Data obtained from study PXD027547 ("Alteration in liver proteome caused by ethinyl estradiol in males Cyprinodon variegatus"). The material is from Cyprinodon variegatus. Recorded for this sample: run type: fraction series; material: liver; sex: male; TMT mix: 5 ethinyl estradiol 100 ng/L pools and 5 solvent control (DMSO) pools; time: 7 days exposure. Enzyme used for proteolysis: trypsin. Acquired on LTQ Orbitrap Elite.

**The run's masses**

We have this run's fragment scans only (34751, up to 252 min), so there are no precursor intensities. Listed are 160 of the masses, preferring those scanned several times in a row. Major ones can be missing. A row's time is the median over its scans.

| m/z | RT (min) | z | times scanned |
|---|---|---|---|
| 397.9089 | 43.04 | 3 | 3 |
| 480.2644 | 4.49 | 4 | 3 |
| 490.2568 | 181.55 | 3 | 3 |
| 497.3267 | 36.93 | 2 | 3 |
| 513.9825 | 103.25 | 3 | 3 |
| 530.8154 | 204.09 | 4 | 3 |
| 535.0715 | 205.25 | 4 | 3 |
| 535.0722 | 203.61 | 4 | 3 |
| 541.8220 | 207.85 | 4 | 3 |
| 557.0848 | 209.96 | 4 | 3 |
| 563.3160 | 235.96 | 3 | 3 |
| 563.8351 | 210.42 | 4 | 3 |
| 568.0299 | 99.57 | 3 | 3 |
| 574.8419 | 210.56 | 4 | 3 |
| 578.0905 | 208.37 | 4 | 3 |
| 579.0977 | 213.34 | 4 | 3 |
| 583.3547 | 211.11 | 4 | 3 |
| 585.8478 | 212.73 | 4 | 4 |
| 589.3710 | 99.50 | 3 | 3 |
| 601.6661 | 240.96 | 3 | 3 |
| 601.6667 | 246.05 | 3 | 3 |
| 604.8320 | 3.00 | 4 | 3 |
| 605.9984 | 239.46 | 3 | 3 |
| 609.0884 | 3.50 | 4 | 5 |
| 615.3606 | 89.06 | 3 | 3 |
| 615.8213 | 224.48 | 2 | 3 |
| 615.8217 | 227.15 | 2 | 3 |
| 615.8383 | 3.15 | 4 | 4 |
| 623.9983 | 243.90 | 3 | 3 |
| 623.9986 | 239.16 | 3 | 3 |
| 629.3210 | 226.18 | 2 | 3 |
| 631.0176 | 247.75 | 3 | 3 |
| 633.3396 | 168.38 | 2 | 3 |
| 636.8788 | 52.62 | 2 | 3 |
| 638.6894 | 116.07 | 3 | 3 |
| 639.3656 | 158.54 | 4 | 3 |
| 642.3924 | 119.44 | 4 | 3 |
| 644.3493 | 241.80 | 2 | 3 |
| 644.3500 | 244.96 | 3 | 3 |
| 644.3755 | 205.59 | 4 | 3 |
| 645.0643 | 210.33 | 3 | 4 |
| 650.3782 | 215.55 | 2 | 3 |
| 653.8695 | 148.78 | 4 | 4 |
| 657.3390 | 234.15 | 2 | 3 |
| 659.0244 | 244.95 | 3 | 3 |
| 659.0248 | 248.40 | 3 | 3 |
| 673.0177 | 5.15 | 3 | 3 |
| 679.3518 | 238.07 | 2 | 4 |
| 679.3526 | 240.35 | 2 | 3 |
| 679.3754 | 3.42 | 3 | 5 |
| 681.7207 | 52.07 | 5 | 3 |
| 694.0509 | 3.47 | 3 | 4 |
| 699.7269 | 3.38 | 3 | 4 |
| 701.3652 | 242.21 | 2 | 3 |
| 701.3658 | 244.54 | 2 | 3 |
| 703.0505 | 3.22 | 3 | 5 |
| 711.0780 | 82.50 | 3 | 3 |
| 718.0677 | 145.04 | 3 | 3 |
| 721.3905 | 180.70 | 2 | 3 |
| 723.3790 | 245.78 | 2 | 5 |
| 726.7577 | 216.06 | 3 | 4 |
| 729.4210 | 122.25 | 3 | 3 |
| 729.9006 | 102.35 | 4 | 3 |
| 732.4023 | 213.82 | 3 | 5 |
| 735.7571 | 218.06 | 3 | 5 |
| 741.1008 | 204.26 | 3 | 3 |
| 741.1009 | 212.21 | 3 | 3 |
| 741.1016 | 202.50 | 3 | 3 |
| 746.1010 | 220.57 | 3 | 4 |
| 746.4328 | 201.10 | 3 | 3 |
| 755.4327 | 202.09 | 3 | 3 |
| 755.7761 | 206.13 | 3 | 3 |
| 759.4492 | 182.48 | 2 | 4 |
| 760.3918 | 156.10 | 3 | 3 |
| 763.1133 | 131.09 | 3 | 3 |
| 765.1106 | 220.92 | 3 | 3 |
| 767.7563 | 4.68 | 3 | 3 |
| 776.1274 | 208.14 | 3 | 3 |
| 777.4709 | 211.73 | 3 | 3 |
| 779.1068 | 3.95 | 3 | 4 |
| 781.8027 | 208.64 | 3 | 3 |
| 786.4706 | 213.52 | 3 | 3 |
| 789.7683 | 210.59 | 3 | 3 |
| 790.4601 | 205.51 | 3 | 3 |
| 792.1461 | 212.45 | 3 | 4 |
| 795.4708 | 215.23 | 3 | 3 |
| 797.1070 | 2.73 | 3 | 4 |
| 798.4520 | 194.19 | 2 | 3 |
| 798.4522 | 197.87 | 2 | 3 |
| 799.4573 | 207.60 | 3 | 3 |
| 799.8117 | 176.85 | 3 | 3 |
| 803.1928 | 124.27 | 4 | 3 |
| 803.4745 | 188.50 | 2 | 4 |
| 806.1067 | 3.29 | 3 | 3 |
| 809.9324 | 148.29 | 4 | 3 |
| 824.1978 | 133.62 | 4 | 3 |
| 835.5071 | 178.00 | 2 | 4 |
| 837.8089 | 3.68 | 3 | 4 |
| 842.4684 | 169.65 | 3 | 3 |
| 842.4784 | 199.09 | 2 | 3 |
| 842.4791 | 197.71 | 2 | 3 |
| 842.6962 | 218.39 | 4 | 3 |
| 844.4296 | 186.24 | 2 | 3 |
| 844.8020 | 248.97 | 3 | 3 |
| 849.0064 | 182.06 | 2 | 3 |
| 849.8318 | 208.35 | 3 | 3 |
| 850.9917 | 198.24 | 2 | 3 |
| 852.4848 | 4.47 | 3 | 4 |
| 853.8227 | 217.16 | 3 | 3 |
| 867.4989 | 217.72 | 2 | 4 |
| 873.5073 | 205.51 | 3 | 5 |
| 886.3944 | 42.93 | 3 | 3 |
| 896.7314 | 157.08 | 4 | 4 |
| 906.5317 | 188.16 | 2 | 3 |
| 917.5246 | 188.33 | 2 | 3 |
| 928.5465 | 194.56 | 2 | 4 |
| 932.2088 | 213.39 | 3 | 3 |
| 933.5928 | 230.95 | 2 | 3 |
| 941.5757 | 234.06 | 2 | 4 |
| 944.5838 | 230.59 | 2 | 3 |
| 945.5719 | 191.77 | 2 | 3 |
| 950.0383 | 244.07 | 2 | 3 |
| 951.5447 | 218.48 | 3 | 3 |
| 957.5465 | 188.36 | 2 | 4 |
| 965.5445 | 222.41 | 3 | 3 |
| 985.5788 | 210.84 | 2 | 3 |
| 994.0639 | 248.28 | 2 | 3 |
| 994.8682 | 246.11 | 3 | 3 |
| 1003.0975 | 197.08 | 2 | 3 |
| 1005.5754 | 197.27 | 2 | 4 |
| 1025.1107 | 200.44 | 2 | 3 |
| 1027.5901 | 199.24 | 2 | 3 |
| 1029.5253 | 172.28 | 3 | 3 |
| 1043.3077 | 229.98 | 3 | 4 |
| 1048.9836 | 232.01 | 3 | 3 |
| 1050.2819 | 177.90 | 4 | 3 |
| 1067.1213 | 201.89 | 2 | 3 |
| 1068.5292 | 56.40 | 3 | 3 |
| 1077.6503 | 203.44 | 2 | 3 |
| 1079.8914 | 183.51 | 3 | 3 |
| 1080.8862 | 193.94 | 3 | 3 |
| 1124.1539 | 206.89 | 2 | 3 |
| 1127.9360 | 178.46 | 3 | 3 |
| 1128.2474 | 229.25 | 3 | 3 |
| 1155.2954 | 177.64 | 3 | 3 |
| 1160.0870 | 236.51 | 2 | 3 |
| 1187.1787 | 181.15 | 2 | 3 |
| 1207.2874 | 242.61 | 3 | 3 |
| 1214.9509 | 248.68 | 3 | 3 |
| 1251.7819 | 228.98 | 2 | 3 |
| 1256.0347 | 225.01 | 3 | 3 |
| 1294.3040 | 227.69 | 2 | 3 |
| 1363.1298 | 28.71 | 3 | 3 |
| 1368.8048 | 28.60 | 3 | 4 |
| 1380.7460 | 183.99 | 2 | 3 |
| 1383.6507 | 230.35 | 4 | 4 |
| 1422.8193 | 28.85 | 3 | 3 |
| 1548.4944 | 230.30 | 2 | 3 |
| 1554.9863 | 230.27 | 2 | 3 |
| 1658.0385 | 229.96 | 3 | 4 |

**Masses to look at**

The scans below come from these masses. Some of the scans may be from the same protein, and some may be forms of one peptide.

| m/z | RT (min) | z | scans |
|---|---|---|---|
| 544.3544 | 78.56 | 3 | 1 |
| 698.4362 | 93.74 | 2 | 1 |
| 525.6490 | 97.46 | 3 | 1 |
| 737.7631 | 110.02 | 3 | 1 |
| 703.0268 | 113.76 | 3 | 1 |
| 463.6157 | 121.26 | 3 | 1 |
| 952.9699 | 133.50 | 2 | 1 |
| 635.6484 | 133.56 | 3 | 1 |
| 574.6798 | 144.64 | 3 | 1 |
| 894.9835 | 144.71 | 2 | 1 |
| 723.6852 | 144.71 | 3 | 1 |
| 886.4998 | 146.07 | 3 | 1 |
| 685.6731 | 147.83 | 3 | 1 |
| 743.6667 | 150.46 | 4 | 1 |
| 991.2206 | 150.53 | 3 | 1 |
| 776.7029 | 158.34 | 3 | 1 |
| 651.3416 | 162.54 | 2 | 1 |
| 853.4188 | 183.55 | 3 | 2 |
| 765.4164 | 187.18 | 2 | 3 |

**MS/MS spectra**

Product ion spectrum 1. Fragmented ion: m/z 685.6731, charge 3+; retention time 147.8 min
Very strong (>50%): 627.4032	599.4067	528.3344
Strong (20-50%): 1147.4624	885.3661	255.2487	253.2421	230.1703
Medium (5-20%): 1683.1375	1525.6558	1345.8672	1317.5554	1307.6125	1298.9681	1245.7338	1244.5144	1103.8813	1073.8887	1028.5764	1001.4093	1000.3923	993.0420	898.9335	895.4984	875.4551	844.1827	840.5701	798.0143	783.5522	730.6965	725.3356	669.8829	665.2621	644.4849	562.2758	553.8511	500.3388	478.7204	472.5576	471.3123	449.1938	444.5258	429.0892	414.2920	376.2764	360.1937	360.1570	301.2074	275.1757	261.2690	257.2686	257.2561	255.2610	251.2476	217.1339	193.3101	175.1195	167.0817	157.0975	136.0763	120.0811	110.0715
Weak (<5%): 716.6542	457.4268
Annotation:
ion	m/z
y1	175.1195
y3	449.1938
y4	562.2758
y5	725.3356
y6	885.3661
y7	1000.3923
y8	1147.4624
y9	1244.5144
b1	301.2074
b2	414.2920
b3	471.3123
b4	528.3344
b5	627.4032
a4	500.3388
a5	599.4067
int(GV)	157.0975
int(PFD)	360.1570
Imm-F	120.0811
Imm-Y	136.0763
tag ion	230.1703
ID: (+229.16)-AIGGVPSPFDC(+57.02)YLC(+57.02)NR
Probability correct: 99%
Protein: Cystathionine gamma-lyase (A0A3Q2CUV2)

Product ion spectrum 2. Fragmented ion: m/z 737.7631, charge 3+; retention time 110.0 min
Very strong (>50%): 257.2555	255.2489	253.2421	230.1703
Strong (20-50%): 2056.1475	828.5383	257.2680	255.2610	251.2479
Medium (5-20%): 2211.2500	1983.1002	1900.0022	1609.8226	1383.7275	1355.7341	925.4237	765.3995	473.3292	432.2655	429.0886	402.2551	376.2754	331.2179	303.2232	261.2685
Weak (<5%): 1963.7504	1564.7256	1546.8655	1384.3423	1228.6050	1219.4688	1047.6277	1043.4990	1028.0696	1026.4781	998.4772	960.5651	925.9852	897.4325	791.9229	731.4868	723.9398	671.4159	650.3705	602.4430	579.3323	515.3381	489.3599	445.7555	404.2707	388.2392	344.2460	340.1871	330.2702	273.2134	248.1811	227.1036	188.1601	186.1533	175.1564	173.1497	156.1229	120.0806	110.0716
Annotation:
ion	m/z
y1	376.2754
y2	489.3599
y3	602.4430
y4	731.4868
y5	828.5383
y8(2+)	723.9398
b1	331.2179
b2	432.2655
b3	579.3323
b4	650.3705
b5	765.3995
b6	925.4237
b7	1026.4781
b8	1383.7275
b10	1609.8226
a1	303.2232
a2	404.2707
a6	897.4325
a7	998.4772
a8	1355.7341
parent	2211.2500
Imm-F	120.0806
tag ion	230.1703
ID: (+229.16)-TTFADC(+57.02)TK(+229.16)PELLK(+229.16)
Probability correct: 99%
Protein: Cystathionine gamma-lyase (A0A3Q2CUV2)

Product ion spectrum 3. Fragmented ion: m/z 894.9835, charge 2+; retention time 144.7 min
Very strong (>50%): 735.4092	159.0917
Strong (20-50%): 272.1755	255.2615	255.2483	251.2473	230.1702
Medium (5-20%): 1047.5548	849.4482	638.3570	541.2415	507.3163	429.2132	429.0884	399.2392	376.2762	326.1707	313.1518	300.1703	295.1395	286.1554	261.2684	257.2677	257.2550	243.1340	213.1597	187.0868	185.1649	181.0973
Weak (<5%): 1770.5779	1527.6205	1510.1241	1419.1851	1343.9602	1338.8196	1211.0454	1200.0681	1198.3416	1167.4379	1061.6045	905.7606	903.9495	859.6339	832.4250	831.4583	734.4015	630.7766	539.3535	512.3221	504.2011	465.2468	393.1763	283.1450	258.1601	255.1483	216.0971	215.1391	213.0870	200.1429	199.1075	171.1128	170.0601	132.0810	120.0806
Annotation:
ion	m/z
y1	376.2762
y2	507.3163
y3	638.3570
y4	735.4092
y5	849.4482
y7	1047.5548
b2	213.1597
b3	399.2392
b4	512.3221
y5-NH3	832.4250
a2	185.1649
int(TP-CO)	171.1128
int(TP-H2O)	181.0973
int(TP)	199.1075
int(LE-CO)	215.1391
int(TN)	216.0971
int(LE)	243.1340
int(VW-CO)	258.1601
int(WL-CO)	272.1755
int(VW)	286.1554
int(PTN-H2O)	295.1395
int(WL)	300.1703
int(PTN)	313.1518
int(WLE)	429.2132
int(PTNPM)	541.2415
Imm-W	159.0917
tag ion	230.1702
ID: LVWLETPTNPMMK(+229.16)
Probability correct: 99%
Protein: Cystathionine gamma-lyase (A0A3Q2CUV2)

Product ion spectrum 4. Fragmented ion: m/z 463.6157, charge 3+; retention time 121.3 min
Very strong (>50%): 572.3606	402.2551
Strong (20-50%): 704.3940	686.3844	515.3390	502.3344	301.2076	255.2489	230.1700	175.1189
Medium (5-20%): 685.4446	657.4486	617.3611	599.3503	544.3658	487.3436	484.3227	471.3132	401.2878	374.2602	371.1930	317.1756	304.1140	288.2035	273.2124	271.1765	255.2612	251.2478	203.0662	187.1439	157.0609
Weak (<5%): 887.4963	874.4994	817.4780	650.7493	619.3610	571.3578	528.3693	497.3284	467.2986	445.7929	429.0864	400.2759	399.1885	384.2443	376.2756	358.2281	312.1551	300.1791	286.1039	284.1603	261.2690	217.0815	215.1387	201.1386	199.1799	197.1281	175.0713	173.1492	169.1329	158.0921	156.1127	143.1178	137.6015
Annotation:
ion	m/z
y1	175.1189
y2	288.2035
y3	401.2878
y4	502.3344
y5	617.3611
y6	704.3940
y7	817.4780
y8	874.4994
b1	301.2076
b2	402.2551
b3	515.3390
b4	572.3606
b5	685.4446
b7	887.4963
y1-NH3	158.0921
y2-NH3	271.1765
y4-H2O	484.3227
y5-H2O	599.3503
y5-H2O(2+)	300.1791
y6-H2O	686.3844
b2-H2O	384.2443
b3-H2O	497.3284
a1	273.2124
a2	374.2602
a3	487.3436
a4	544.3658
a5	657.4486
int(SD-CO)	175.0713
int(TL-CO)	187.1439
int(TL-H2O)	197.1281
int(SD)	203.0662
int(TL)	215.1387
int(DT)	217.0815
int(SDT-H2O)	286.1039
int(SDT)	304.1140
tag ion	230.1700
ID: (+229.16)-ATLGISDTLIR
Probability correct: 99%
Protein: Cystathionine gamma-lyase (A0A3Q2CUV2)

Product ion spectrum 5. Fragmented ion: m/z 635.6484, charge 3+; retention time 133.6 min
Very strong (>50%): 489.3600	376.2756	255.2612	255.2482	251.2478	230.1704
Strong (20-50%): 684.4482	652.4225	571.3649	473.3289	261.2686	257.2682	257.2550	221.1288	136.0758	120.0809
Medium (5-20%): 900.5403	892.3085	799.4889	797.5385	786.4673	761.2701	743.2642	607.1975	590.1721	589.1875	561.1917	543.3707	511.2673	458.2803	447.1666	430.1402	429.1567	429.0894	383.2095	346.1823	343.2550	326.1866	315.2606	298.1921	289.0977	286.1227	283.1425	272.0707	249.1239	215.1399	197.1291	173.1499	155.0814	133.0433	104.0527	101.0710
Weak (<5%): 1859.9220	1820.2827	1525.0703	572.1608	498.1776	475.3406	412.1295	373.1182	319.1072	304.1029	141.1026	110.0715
Annotation:
ion	m/z
y1	376.2756
y2	489.3600
y3	652.4225
y4	799.4889
y5	900.5403
b2	289.0977
b4	447.1666
b5	607.1975
b7	761.2701
b8	892.3085
b2-NH3	272.0707
b3-NH3	373.1182
b4-H2O	429.1567
b4-NH3	430.1402
b5-H2O	589.1875
b5-NH3	590.1721
b7-H2O	743.2642
a1	101.0710
int(PGM)	286.1227
int(C(+57.02)TG)	319.1072
int(MIT)	346.1823
Imm-M	104.0527
Imm-F	120.0809
Imm-C(cam)	133.0433
Imm-Y	136.0758
tag ion	230.1704
ID: QC(+57.02)TGC(+57.02)PGMITFYIK(+229.16)
Probability correct: 99%
Protein: Cystathionine gamma-lyase (A0A3Q2CUV2)

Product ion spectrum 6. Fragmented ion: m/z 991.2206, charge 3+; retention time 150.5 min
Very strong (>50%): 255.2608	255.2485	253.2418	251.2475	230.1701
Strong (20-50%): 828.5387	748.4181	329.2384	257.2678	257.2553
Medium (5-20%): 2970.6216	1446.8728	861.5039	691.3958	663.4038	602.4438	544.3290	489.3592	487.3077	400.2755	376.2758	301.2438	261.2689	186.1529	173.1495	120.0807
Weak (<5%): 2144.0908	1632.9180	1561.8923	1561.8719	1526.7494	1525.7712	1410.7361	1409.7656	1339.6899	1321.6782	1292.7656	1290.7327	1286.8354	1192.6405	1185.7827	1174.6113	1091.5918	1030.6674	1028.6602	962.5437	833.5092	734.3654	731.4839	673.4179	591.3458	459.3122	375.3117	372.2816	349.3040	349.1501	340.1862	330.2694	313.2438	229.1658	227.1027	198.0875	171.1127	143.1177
Compared with scan 2, the neutral mass is about 760.37 Da heavier. Recurring here: scan 2's y1, y2, y3, y4 and y5. Shifted by that mass: that scan's b1 to 1091.5918 (b9 here), b2 to 1192.6405 (b10 here), b4 to 1410.7361 (b12 here), b5 to 1525.7712 (b13 here), b8 to 2144.0908 (b16 here).
Annotation:
ion	m/z
y1	376.2758
y2	489.3592
y3	602.4438
y4	731.4839
y5	828.5387
y7	1286.8354
y8	1446.8728
y9	1561.8923
b1	329.2384
b2	400.2755
b3	487.3077
b4	544.3290
b5	691.3958
b6	748.4181
b7	861.5039
b9	1091.5918
b10	1192.6405
b12	1410.7361
b13	1525.7712
b16	2144.0908
a1	301.2438
a2	372.2816
a3	459.3122
a5	663.4038
a7	833.5092
int(PEL)	340.1862
int(SGFG)	349.1501
int(DC(+57.02)TK(+229.16))	734.3654
Imm-F	120.0807
tag ion	230.1701
ID: (+229.16)-VASGFGLETTFADC(+57.02)TK(+229.16)PELLK(+229.16)
Probability correct: 99%
Protein: Cystathionine gamma-lyase (A0A3Q2CUV2)

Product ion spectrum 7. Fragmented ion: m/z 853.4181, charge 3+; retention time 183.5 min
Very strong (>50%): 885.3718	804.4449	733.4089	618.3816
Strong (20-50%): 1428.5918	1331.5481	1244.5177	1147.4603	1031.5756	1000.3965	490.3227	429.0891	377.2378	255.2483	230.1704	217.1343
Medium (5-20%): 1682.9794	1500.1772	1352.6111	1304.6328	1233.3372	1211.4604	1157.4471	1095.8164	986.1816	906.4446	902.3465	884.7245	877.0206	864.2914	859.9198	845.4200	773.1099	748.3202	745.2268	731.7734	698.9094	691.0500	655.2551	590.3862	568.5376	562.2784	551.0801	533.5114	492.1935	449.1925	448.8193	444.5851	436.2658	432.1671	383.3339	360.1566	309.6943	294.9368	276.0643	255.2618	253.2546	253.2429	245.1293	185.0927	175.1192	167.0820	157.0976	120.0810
Compared with scan 1, the neutral mass is about 503.24 Da heavier. Recurring here: that scan's y1, y3, y4, y6, y7, y8 and y9. Moved by the same mass: that scan's b1 to 804.4449 (b5 here), b4 to 1031.5756 (b8 here).
Annotation:
ion	m/z
y1	175.1192
y3	449.1925
y4	562.2784
y6	885.3718
y7	1000.3965
y8	1147.4603
y9	1244.5177
y10	1331.5481
y11	1428.5918
b1	377.2378
b2	490.3227
b3	618.3816
b4	733.4089
b5	804.4449
b8	1031.5756
y3-NH3	432.1671
y7-NH3(2+)	492.1935
a3	590.3862
int(GV)	157.0976
int(PS-H2O)	167.0820
int(PS)	185.0927
int(PF-CO)	217.1343
int(PF)	245.1293
int(DC(+57.02))	276.0643
int(PFD)	360.1566
Imm-F	120.0810
tag ion	230.1704
ID: (+229.16)-FLQN(+0.98)AIGGVPSPFDC(+57.02)YLC(+57.02)NR
Probability correct: 99%
Protein: Cystathionine gamma-lyase (A0A3Q2CUV2)

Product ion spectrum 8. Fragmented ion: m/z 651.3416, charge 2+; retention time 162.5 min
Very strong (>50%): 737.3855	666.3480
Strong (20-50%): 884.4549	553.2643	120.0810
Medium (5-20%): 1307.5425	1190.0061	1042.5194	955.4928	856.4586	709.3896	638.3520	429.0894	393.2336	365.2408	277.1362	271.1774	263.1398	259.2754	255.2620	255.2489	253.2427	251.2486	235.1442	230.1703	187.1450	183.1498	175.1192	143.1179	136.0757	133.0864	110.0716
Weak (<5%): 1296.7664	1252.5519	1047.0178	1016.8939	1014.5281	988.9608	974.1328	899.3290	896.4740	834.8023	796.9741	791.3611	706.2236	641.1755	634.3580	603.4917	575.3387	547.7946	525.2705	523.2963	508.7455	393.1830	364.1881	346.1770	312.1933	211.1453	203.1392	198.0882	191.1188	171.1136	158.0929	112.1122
Annotation:
ion	m/z
y2	203.1392
b1	393.2336
b2	553.2643
b3	666.3480
b4	737.3855
b5	884.4549
b6	955.4928
b7	1042.5194
a1	365.2408
a2	525.2705
a3	638.3520
a4	709.3896
a5	856.4586
a7	1014.5281
int(GL-CO)	143.1179
int(GL)	171.1136
Imm-F	120.0810
Imm-Y	136.0757
tag ion	230.1703
ID: (+229.16)-YC(+57.02)LAFASGLA
Probability correct: 99%
Protein: Cystathionine gamma-lyase (A0A3Q2CUV2)

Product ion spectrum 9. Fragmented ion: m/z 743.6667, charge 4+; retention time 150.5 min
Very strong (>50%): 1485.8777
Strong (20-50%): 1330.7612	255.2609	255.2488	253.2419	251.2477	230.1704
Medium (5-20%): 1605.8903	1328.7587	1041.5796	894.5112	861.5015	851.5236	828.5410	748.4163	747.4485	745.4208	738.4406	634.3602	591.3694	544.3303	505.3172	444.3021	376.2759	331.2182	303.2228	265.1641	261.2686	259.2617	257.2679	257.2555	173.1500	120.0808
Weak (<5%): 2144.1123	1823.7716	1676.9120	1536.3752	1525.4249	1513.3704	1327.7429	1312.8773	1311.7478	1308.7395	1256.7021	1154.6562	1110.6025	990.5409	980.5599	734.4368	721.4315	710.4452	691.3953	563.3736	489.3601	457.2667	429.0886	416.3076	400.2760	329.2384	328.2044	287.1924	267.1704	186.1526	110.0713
The same neutral mass as scan 6, at another charge and at about the same time. Recurring here: scan 6's b4, b5, b6, b7, b16, y1, y2 and y5.
Annotation:
ion	m/z
y1	376.2759
y2	489.3601
y5	828.5410
b1	329.2384
b2	400.2760
b4	544.3303
b5	691.3953
b6	748.4163
b7	861.5015
b8	990.5409
b16	2144.1123
Imm-F	120.0808
tag ion	230.1704
ID: (+229.16)-VASGFGLETTFADC(+57.02)TK(+229.16)PELLK(+229.16)
Probability correct: 90%
Protein: Cystathionine gamma-lyase (A0A3Q2CUV2)

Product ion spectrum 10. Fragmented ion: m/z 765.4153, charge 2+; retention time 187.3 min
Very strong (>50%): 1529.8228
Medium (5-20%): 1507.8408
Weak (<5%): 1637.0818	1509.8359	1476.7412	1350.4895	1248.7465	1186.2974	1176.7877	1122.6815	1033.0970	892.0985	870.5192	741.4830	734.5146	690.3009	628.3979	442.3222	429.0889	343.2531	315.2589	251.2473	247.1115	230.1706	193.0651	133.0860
Annotation:
ion	m/z
y2	247.1115
b1	343.2531
b2	442.3222
b3	628.3979
b4	741.4830
b5	870.5192
a1	315.2589
parent	1529.8228
tag ion	230.1706
ID: (+229.16)-LVWLETPTNPM
Probability correct: 85%
Protein: Cystathionine gamma-lyase (A0A3Q2CUV2)

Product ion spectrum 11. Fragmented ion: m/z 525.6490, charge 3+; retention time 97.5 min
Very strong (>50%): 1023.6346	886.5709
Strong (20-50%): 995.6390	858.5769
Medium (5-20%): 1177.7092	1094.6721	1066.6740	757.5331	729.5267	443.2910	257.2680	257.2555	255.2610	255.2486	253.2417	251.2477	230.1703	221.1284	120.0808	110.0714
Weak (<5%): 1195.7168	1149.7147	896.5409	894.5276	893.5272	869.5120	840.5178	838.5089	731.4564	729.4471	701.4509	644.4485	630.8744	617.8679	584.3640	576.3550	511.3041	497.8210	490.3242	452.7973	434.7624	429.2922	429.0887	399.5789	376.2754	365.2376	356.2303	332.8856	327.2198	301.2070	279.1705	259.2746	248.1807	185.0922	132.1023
Annotation:
ion	m/z
y1	132.1023
y2	279.1705
b2	644.4485
b3	757.5331
b4	886.5709
b5	1023.6346
b6	1094.6721
b7	1195.7168
b7-H2O	1177.7092
a4	858.5769
a5	995.6390
a6	1066.6740
Imm-H	110.0714
Imm-F	120.0808
tag ion	230.1703
ID: (+229.16)-GK(+229.16)LEHATTFL
Probability correct: 99%
Protein: Cystathionine gamma-lyase (A0A3Q2CUV2)

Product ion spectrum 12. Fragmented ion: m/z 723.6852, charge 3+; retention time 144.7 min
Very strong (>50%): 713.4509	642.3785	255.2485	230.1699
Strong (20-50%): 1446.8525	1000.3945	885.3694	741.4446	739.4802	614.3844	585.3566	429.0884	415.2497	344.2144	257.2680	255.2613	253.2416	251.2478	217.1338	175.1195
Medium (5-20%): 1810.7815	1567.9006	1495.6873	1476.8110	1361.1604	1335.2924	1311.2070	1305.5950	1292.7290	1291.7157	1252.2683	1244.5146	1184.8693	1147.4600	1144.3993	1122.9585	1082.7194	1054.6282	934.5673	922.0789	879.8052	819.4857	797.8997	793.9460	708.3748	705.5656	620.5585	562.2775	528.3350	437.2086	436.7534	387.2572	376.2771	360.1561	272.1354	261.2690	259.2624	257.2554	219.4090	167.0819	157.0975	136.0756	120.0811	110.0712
Compared with scan 1, the neutral mass is about 114.04 Da heavier. Recurring here: that scan's y1, y4, y6, y7, y8 and y9. Shifted by that mass: scan 1's b1 to 415.2497 (b2 here), b2 to 528.3350 (b3 here), b3 to 585.3566 (b4 here), b4 to 642.3785 (b5 here), b5 to 741.4446 (b6 here).
Annotation:
ion	m/z
y1	175.1195
y4	562.2775
y6	885.3694
y7	1000.3945
y8	1147.4600
y9	1244.5146
b1	344.2144
b2	415.2497
b3	528.3350
b4	585.3566
b5	642.3785
b6	741.4446
y2-NH3	272.1354
a2	387.2572
a5	614.3844
a6	713.4509
int(PFD)	360.1561
Imm-F	120.0811
Imm-Y	136.0756
tag ion	230.1699
ID: (+229.16)-NAIGGVPSPFDC(+57.02)YLC(+57.02)NR
Probability correct: 99%
Protein: Cystathionine gamma-lyase (A0A3Q2CUV2)

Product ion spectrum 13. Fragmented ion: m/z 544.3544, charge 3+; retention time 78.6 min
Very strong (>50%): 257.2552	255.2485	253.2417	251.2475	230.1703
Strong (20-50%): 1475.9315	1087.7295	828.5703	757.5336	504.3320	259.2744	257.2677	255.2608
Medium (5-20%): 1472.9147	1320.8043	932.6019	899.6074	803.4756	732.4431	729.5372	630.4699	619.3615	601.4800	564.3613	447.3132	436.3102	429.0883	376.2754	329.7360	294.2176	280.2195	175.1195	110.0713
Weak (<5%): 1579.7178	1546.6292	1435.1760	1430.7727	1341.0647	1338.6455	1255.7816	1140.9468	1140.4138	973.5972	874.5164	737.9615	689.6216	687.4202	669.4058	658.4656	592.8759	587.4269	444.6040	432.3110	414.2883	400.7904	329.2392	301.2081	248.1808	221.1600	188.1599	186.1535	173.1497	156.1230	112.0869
Annotation:
ion	m/z
y1	376.2754
y2	447.3132
y3	504.3320
y4	619.3615
y5	732.4431
y6	803.4756
y7	874.5164
b1	587.4269
b1(2+)	294.2176
b2	658.4656
b2(2+)	329.7360
b3	757.5336
b4	828.5703
b5	899.6074
b7(2+)	564.3613
b8(2+)	592.8759
b9	1255.7816
a2	630.4699
a3	729.5372
tag ion	230.1703
ID: (+229.16)-K(+229.16)AVAALDGAK(+229.16)
Probability correct: 99%
Protein: Cystathionine gamma-lyase (A0A3Q2CUV2)

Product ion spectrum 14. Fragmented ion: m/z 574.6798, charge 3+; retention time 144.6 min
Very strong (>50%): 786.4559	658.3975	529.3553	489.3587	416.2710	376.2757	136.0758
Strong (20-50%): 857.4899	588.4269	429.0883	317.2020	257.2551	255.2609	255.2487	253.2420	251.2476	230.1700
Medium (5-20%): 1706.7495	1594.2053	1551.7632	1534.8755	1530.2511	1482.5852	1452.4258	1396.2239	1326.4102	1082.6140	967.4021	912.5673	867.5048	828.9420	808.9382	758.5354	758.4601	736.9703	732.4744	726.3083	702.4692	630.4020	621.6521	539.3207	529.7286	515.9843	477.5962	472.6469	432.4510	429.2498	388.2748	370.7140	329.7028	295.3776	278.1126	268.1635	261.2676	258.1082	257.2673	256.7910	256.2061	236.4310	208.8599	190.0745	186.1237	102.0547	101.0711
Annotation:
ion	m/z
y1	376.2757
y2	489.3587
y3	588.4269
y4	702.4692
b1	317.2020
b2	416.2710
b3	529.3553
b4	658.3975
b5	786.4559
b6	857.4899
a2	388.2748
a4	630.4020
a5	758.4601
int(EQ)	258.1082
int(YN)	278.1126
Imm-Q	101.0711
Imm-E	102.0547
Imm-Y	136.0758
tag ion	230.1700
ID: (+229.16)-SVLEQAYNVLK(+229.16)
Probability correct: 99%
Protein: Arsenite methyltransferase (A0A3Q2CRM9)

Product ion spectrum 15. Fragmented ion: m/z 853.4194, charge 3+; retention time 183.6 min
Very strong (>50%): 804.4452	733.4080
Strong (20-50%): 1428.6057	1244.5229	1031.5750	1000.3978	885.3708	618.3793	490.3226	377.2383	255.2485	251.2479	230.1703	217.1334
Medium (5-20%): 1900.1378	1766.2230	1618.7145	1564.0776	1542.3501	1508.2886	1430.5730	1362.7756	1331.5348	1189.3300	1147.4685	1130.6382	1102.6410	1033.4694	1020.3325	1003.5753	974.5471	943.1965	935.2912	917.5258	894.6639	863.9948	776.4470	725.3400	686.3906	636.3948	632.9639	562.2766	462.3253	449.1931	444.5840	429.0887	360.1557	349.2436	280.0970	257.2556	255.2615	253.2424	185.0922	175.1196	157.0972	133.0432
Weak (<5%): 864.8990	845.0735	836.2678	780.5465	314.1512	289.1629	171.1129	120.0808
Same precursor as scan 7 and at about the same time. The peaks in common include that scan's y3, y4, y6, y7, y8, y9, y10 and y11.
Annotation:
ion	m/z
y1	175.1196
y2	289.1629
y3	449.1931
y4	562.2766
y5	725.3400
y6	885.3708
y7	1000.3978
y8	1147.4685
y9	1244.5229
y10	1331.5348
y11	1428.6057
b1	377.2383
b2	490.3226
b3	618.3793
b4	733.4080
b5	804.4452
b6	917.5258
b7	974.5471
b8	1031.5750
b9	1130.6382
a1	349.2436
a2	462.3253
a5	776.4470
a8	1003.5753
a9	1102.6410
int(GV)	157.0972
int(IG)	171.1129
int(PS)	185.0922
int(PFD)	360.1557
Imm-F	120.0808
Imm-C(cam)	133.0432
tag ion	230.1703
ID: (+229.16)-FLQN(+0.98)AIGGVPSPFDC(+57.02)YLC(+57.02)NR
Probability correct: 99%
Protein: Cystathionine gamma-lyase (A0A3Q2CUV2)

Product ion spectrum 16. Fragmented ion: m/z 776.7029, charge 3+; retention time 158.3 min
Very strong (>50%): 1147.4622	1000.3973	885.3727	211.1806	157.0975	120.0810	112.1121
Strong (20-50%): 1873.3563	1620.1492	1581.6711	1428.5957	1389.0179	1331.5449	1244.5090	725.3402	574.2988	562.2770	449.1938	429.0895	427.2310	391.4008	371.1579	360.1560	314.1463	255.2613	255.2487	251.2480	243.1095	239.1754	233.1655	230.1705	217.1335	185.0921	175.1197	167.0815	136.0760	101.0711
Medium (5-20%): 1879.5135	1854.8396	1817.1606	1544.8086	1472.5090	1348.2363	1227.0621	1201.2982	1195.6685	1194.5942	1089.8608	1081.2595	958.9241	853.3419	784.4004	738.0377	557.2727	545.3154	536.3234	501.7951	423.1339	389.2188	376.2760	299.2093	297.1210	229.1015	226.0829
Compared with scan 12, this peptide measures about 159.05 Da heavier. Shared peaks include scan 12's y1, y4, y6, y7, y8 and y9. Moved by the same mass: scan 12's b2 to 574.2988 (b5 here).
Annotation:
ion	m/z
y1	175.1197
y3	449.1938
y4	562.2770
y5	725.3402
y6	885.3727
y7	1000.3973
y8	1147.4622
y9	1244.5090
y10	1331.5449
y11	1428.5957
b3	389.2188
b5	574.2988
b5-NH3	557.2727
b8-NH3	784.4004
a2	233.1655
int(QNA)	314.1463
int(PFD)	360.1560
int(FDC(+57.02))	423.1339
int(LQNA)	427.2310
Imm-Q	101.0711
Imm-F	120.0810
Imm-Y	136.0760
ID: FLQNAIGGVPSPFDC(+57.02)YLC(+57.02)NR
Probability correct: 99%
Protein: Cystathionine gamma-lyase (A0A3Q2CUV2)

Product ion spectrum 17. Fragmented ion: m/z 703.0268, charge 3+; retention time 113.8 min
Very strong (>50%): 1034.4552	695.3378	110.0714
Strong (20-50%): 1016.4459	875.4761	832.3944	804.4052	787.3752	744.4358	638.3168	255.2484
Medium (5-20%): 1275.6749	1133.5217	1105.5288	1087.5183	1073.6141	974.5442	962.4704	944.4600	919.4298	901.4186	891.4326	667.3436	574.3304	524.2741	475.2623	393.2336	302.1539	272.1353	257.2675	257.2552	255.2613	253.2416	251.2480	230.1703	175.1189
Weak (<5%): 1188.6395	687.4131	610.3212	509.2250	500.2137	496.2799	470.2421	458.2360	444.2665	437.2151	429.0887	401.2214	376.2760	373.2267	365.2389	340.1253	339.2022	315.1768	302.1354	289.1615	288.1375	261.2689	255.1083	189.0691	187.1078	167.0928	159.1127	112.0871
Annotation:
ion	m/z
y1	175.1189
y2	289.1615
y4	475.2623
y5	574.3304
y6	687.4131
y7	744.4358
y8	875.4761
y9	974.5442
y10	1073.6141
y11	1188.6395
y12	1275.6749
b1	393.2336
b2	524.2741
b3	638.3168
b4	695.3378
b5	832.3944
b6	919.4298
b7	1034.4552
b8	1133.5217
y2-NH3	272.1353
y4-NH3	458.2360
b6-H2O	901.4186
b7-H2O	1016.4459
a1	365.2389
a2	496.2799
a3	610.3212
a4	667.3436
a5	804.4052
a6	891.4326
a8	1105.5288
int(VS-CO)	159.1127
int(VS)	187.1078
int(MG)	189.0691
int(VMG)	288.1375
int(SDV)	302.1354
int(MGL)	302.1539
int(HSD)	340.1253
int(VMGL)	401.2214
Imm-H	110.0714
Imm-R-NH3	112.0871
tag ion	230.1703
ID: (+229.16)-YMNGHSDVVMGLVSVNR
Probability correct: 99%
Protein: Cystathionine gamma-lyase (A0A3Q2CUV2)

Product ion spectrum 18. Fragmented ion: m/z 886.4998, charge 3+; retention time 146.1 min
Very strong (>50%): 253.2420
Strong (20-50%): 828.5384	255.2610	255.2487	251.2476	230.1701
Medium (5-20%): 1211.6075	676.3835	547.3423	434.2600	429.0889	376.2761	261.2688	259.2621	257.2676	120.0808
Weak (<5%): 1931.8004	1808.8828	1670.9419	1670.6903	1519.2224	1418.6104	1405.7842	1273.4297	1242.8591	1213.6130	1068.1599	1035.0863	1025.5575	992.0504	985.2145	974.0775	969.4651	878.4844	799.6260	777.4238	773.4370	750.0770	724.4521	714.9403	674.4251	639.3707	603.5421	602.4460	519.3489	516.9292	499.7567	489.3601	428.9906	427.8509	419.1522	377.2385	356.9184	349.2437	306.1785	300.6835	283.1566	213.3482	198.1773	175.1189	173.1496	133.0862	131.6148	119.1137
Compared with scan 9, this peptide measures about 314.16 Da lighter. Shared peaks include scan 9's y1, y2 and y5. Moved by the same mass: scan 9's b5 to 377.2385 (b1 here), b6 to 434.2600 (b2 here), b7 to 547.3423 (b3 here), b8 to 676.3835 (b4 here).
Annotation:
ion	m/z
y1	376.2761
y2	489.3601
y3	602.4460
y5	828.5384
b1	377.2385
b2	434.2600
b3	547.3423
b4	676.3835
b5	777.4238
b6	878.4844
b7	1025.5575
b9	1211.6075
y8-H2O(2+)	714.9403
a1	349.2437
a3	519.3489
Imm-F	120.0808
tag ion	230.1701
ID: (+229.16)-FGLETTFADC(+57.02)TK(+229.16)PELLK(+229.16)
Probability correct: 99%
Protein: Cystathionine gamma-lyase (A0A3Q2CUV2)

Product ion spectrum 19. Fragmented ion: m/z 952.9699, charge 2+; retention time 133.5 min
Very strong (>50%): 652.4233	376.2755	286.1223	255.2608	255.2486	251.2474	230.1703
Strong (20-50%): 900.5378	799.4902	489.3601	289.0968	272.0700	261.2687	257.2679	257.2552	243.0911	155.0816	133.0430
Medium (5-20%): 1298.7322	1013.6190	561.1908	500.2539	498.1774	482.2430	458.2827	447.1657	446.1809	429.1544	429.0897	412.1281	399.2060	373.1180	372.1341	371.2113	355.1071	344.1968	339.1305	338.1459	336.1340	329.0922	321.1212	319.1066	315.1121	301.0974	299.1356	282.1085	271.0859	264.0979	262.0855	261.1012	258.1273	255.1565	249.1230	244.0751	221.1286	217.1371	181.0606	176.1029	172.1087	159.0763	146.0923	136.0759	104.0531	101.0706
The same neutral mass as scan 5, in a different charge state and at about the same time. The peaks in common include that scan's b2, b4, y1, y2, y3, y4 and y5.
Annotation:
ion	m/z
y1	376.2755
y2	489.3601
y3	652.4233
y4	799.4902
y5	900.5378
y6	1013.6190
y9	1298.7322
b2	289.0968
b4	447.1657
b2-H2O	271.0859
b2-NH3	272.0700
b3-H2O	372.1341
b3-NH3	373.1180
b4-H2O	429.1544
a1	101.0706
a2	261.1012
int(PGM)	286.1223
int(C(+57.02)TG-H2O)	301.0974
int(GC(+57.02)P)	315.1121
int(C(+57.02)TG)	319.1066
int(PGMI)	399.2060
int(PGMIT)	500.2539
Imm-M	104.0531
Imm-C(cam)	133.0430
Imm-Y	136.0759
tag ion	230.1703
ID: QC(+57.02)TGC(+57.02)PGMITFYIK(+229.16)
Probability correct: 99%
Protein: Cystathionine gamma-lyase (A0A3Q2CUV2)

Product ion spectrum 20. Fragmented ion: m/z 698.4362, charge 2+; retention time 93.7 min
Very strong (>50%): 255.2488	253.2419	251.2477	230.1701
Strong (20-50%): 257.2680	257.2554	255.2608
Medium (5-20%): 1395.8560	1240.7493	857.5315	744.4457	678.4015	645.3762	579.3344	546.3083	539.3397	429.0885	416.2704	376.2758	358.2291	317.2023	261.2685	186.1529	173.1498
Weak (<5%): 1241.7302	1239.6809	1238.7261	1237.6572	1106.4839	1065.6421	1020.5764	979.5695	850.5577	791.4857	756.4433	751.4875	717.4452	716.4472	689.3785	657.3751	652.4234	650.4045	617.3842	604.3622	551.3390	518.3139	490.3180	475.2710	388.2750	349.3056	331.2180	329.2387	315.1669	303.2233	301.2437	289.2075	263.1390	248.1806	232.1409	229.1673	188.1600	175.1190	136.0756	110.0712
Annotation:
ion	m/z
y1	376.2758
y2	539.3397
y3	652.4234
y4	751.4875
y5	850.5577
y8	1065.6421
b1	331.2180
b3	475.2710
b4	546.3083
b5	645.3762
b6	744.4457
b7	857.5315
a1	303.2233
a4	518.3139
a5	617.3842
a6	716.4472
parent	1395.8560
Imm-Y	136.0756
tag ion	230.1701
ID: (+229.16)-TSGAVVIYK(+229.16)
Probability correct: 90%
Protein: Arsenite methyltransferase (A0A3Q2CRM9)

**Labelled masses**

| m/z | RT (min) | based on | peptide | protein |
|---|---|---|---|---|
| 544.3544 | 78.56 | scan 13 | (+229.16)-K(+229.16)AVAALDGAK(+229.16) | Cystathionine gamma-lyase (A0A3Q2CUV2) |
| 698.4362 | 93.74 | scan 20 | (+229.16)-TSGAVVIYK(+229.16) | Arsenite methyltransferase (A0A3Q2CRM9) |
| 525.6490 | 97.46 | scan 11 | (+229.16)-GK(+229.16)LEHATTFL | Cystathionine gamma-lyase (A0A3Q2CUV2) |
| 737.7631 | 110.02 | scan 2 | (+229.16)-TTFADC(+57.02)TK(+229.16)PELLK(+229.16) | Cystathionine gamma-lyase (A0A3Q2CUV2) |
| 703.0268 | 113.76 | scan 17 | (+229.16)-YMNGHSDVVMGLVSVNR | Cystathionine gamma-lyase (A0A3Q2CUV2) |
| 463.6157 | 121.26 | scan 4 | (+229.16)-ATLGISDTLIR | Cystathionine gamma-lyase (A0A3Q2CUV2) |
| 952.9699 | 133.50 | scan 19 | QC(+57.02)TGC(+57.02)PGMITFYIK(+229.16) | Cystathionine gamma-lyase (A0A3Q2CUV2) |
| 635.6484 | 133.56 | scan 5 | QC(+57.02)TGC(+57.02)PGMITFYIK(+229.16) | Cystathionine gamma-lyase (A0A3Q2CUV2) |
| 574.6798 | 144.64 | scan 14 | (+229.16)-SVLEQAYNVLK(+229.16) | Arsenite methyltransferase (A0A3Q2CRM9) |
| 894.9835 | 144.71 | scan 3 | LVWLETPTNPMMK(+229.16) | Cystathionine gamma-lyase (A0A3Q2CUV2) |
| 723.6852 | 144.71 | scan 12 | (+229.16)-NAIGGVPSPFDC(+57.02)YLC(+57.02)NR | Cystathionine gamma-lyase (A0A3Q2CUV2) |
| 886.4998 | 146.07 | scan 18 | (+229.16)-FGLETTFADC(+57.02)TK(+229.16)PELLK(+229.16) | Cystathionine gamma-lyase (A0A3Q2CUV2) |
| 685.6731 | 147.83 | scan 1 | (+229.16)-AIGGVPSPFDC(+57.02)YLC(+57.02)NR | Cystathionine gamma-lyase (A0A3Q2CUV2) |
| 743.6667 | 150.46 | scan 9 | (+229.16)-VASGFGLETTFADC(+57.02)TK(+229.16)PELLK(+229.16) | Cystathionine gamma-lyase (A0A3Q2CUV2) |
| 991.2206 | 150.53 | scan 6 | (+229.16)-VASGFGLETTFADC(+57.02)TK(+229.16)PELLK(+229.16) | Cystathionine gamma-lyase (A0A3Q2CUV2) |
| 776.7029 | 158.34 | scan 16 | FLQNAIGGVPSPFDC(+57.02)YLC(+57.02)NR | Cystathionine gamma-lyase (A0A3Q2CUV2) |
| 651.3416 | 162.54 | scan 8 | (+229.16)-YC(+57.02)LAFASGLA | Cystathionine gamma-lyase (A0A3Q2CUV2) |
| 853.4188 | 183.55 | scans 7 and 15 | (+229.16)-FLQN(+0.98)AIGGVPSPFDC(+57.02)YLC(+57.02)NR | Cystathionine gamma-lyase (A0A3Q2CUV2) |
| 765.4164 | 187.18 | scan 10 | (+229.16)-LVWLETPTNPM | Cystathionine gamma-lyase (A0A3Q2CUV2) |

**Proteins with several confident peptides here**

- Scans 1, 2, 3, 4, 5, 6, 7, 8, 9, 10, 11, 12, 13, 15, 16, 17, 18 and 19: 14 peptides of Cystathionine gamma-lyase (A0A3Q2CUV2). These scans cover residues 78-97, 129-149, 158-170, 219-235, 244-263, 312-335 and 371-381 of its 408 residues.
- Scans 14 and 20: 2 peptides of Arsenite methyltransferase (A0A3Q2CRM9). These scans cover residues 166-176 and 268-276 of its 361 residues.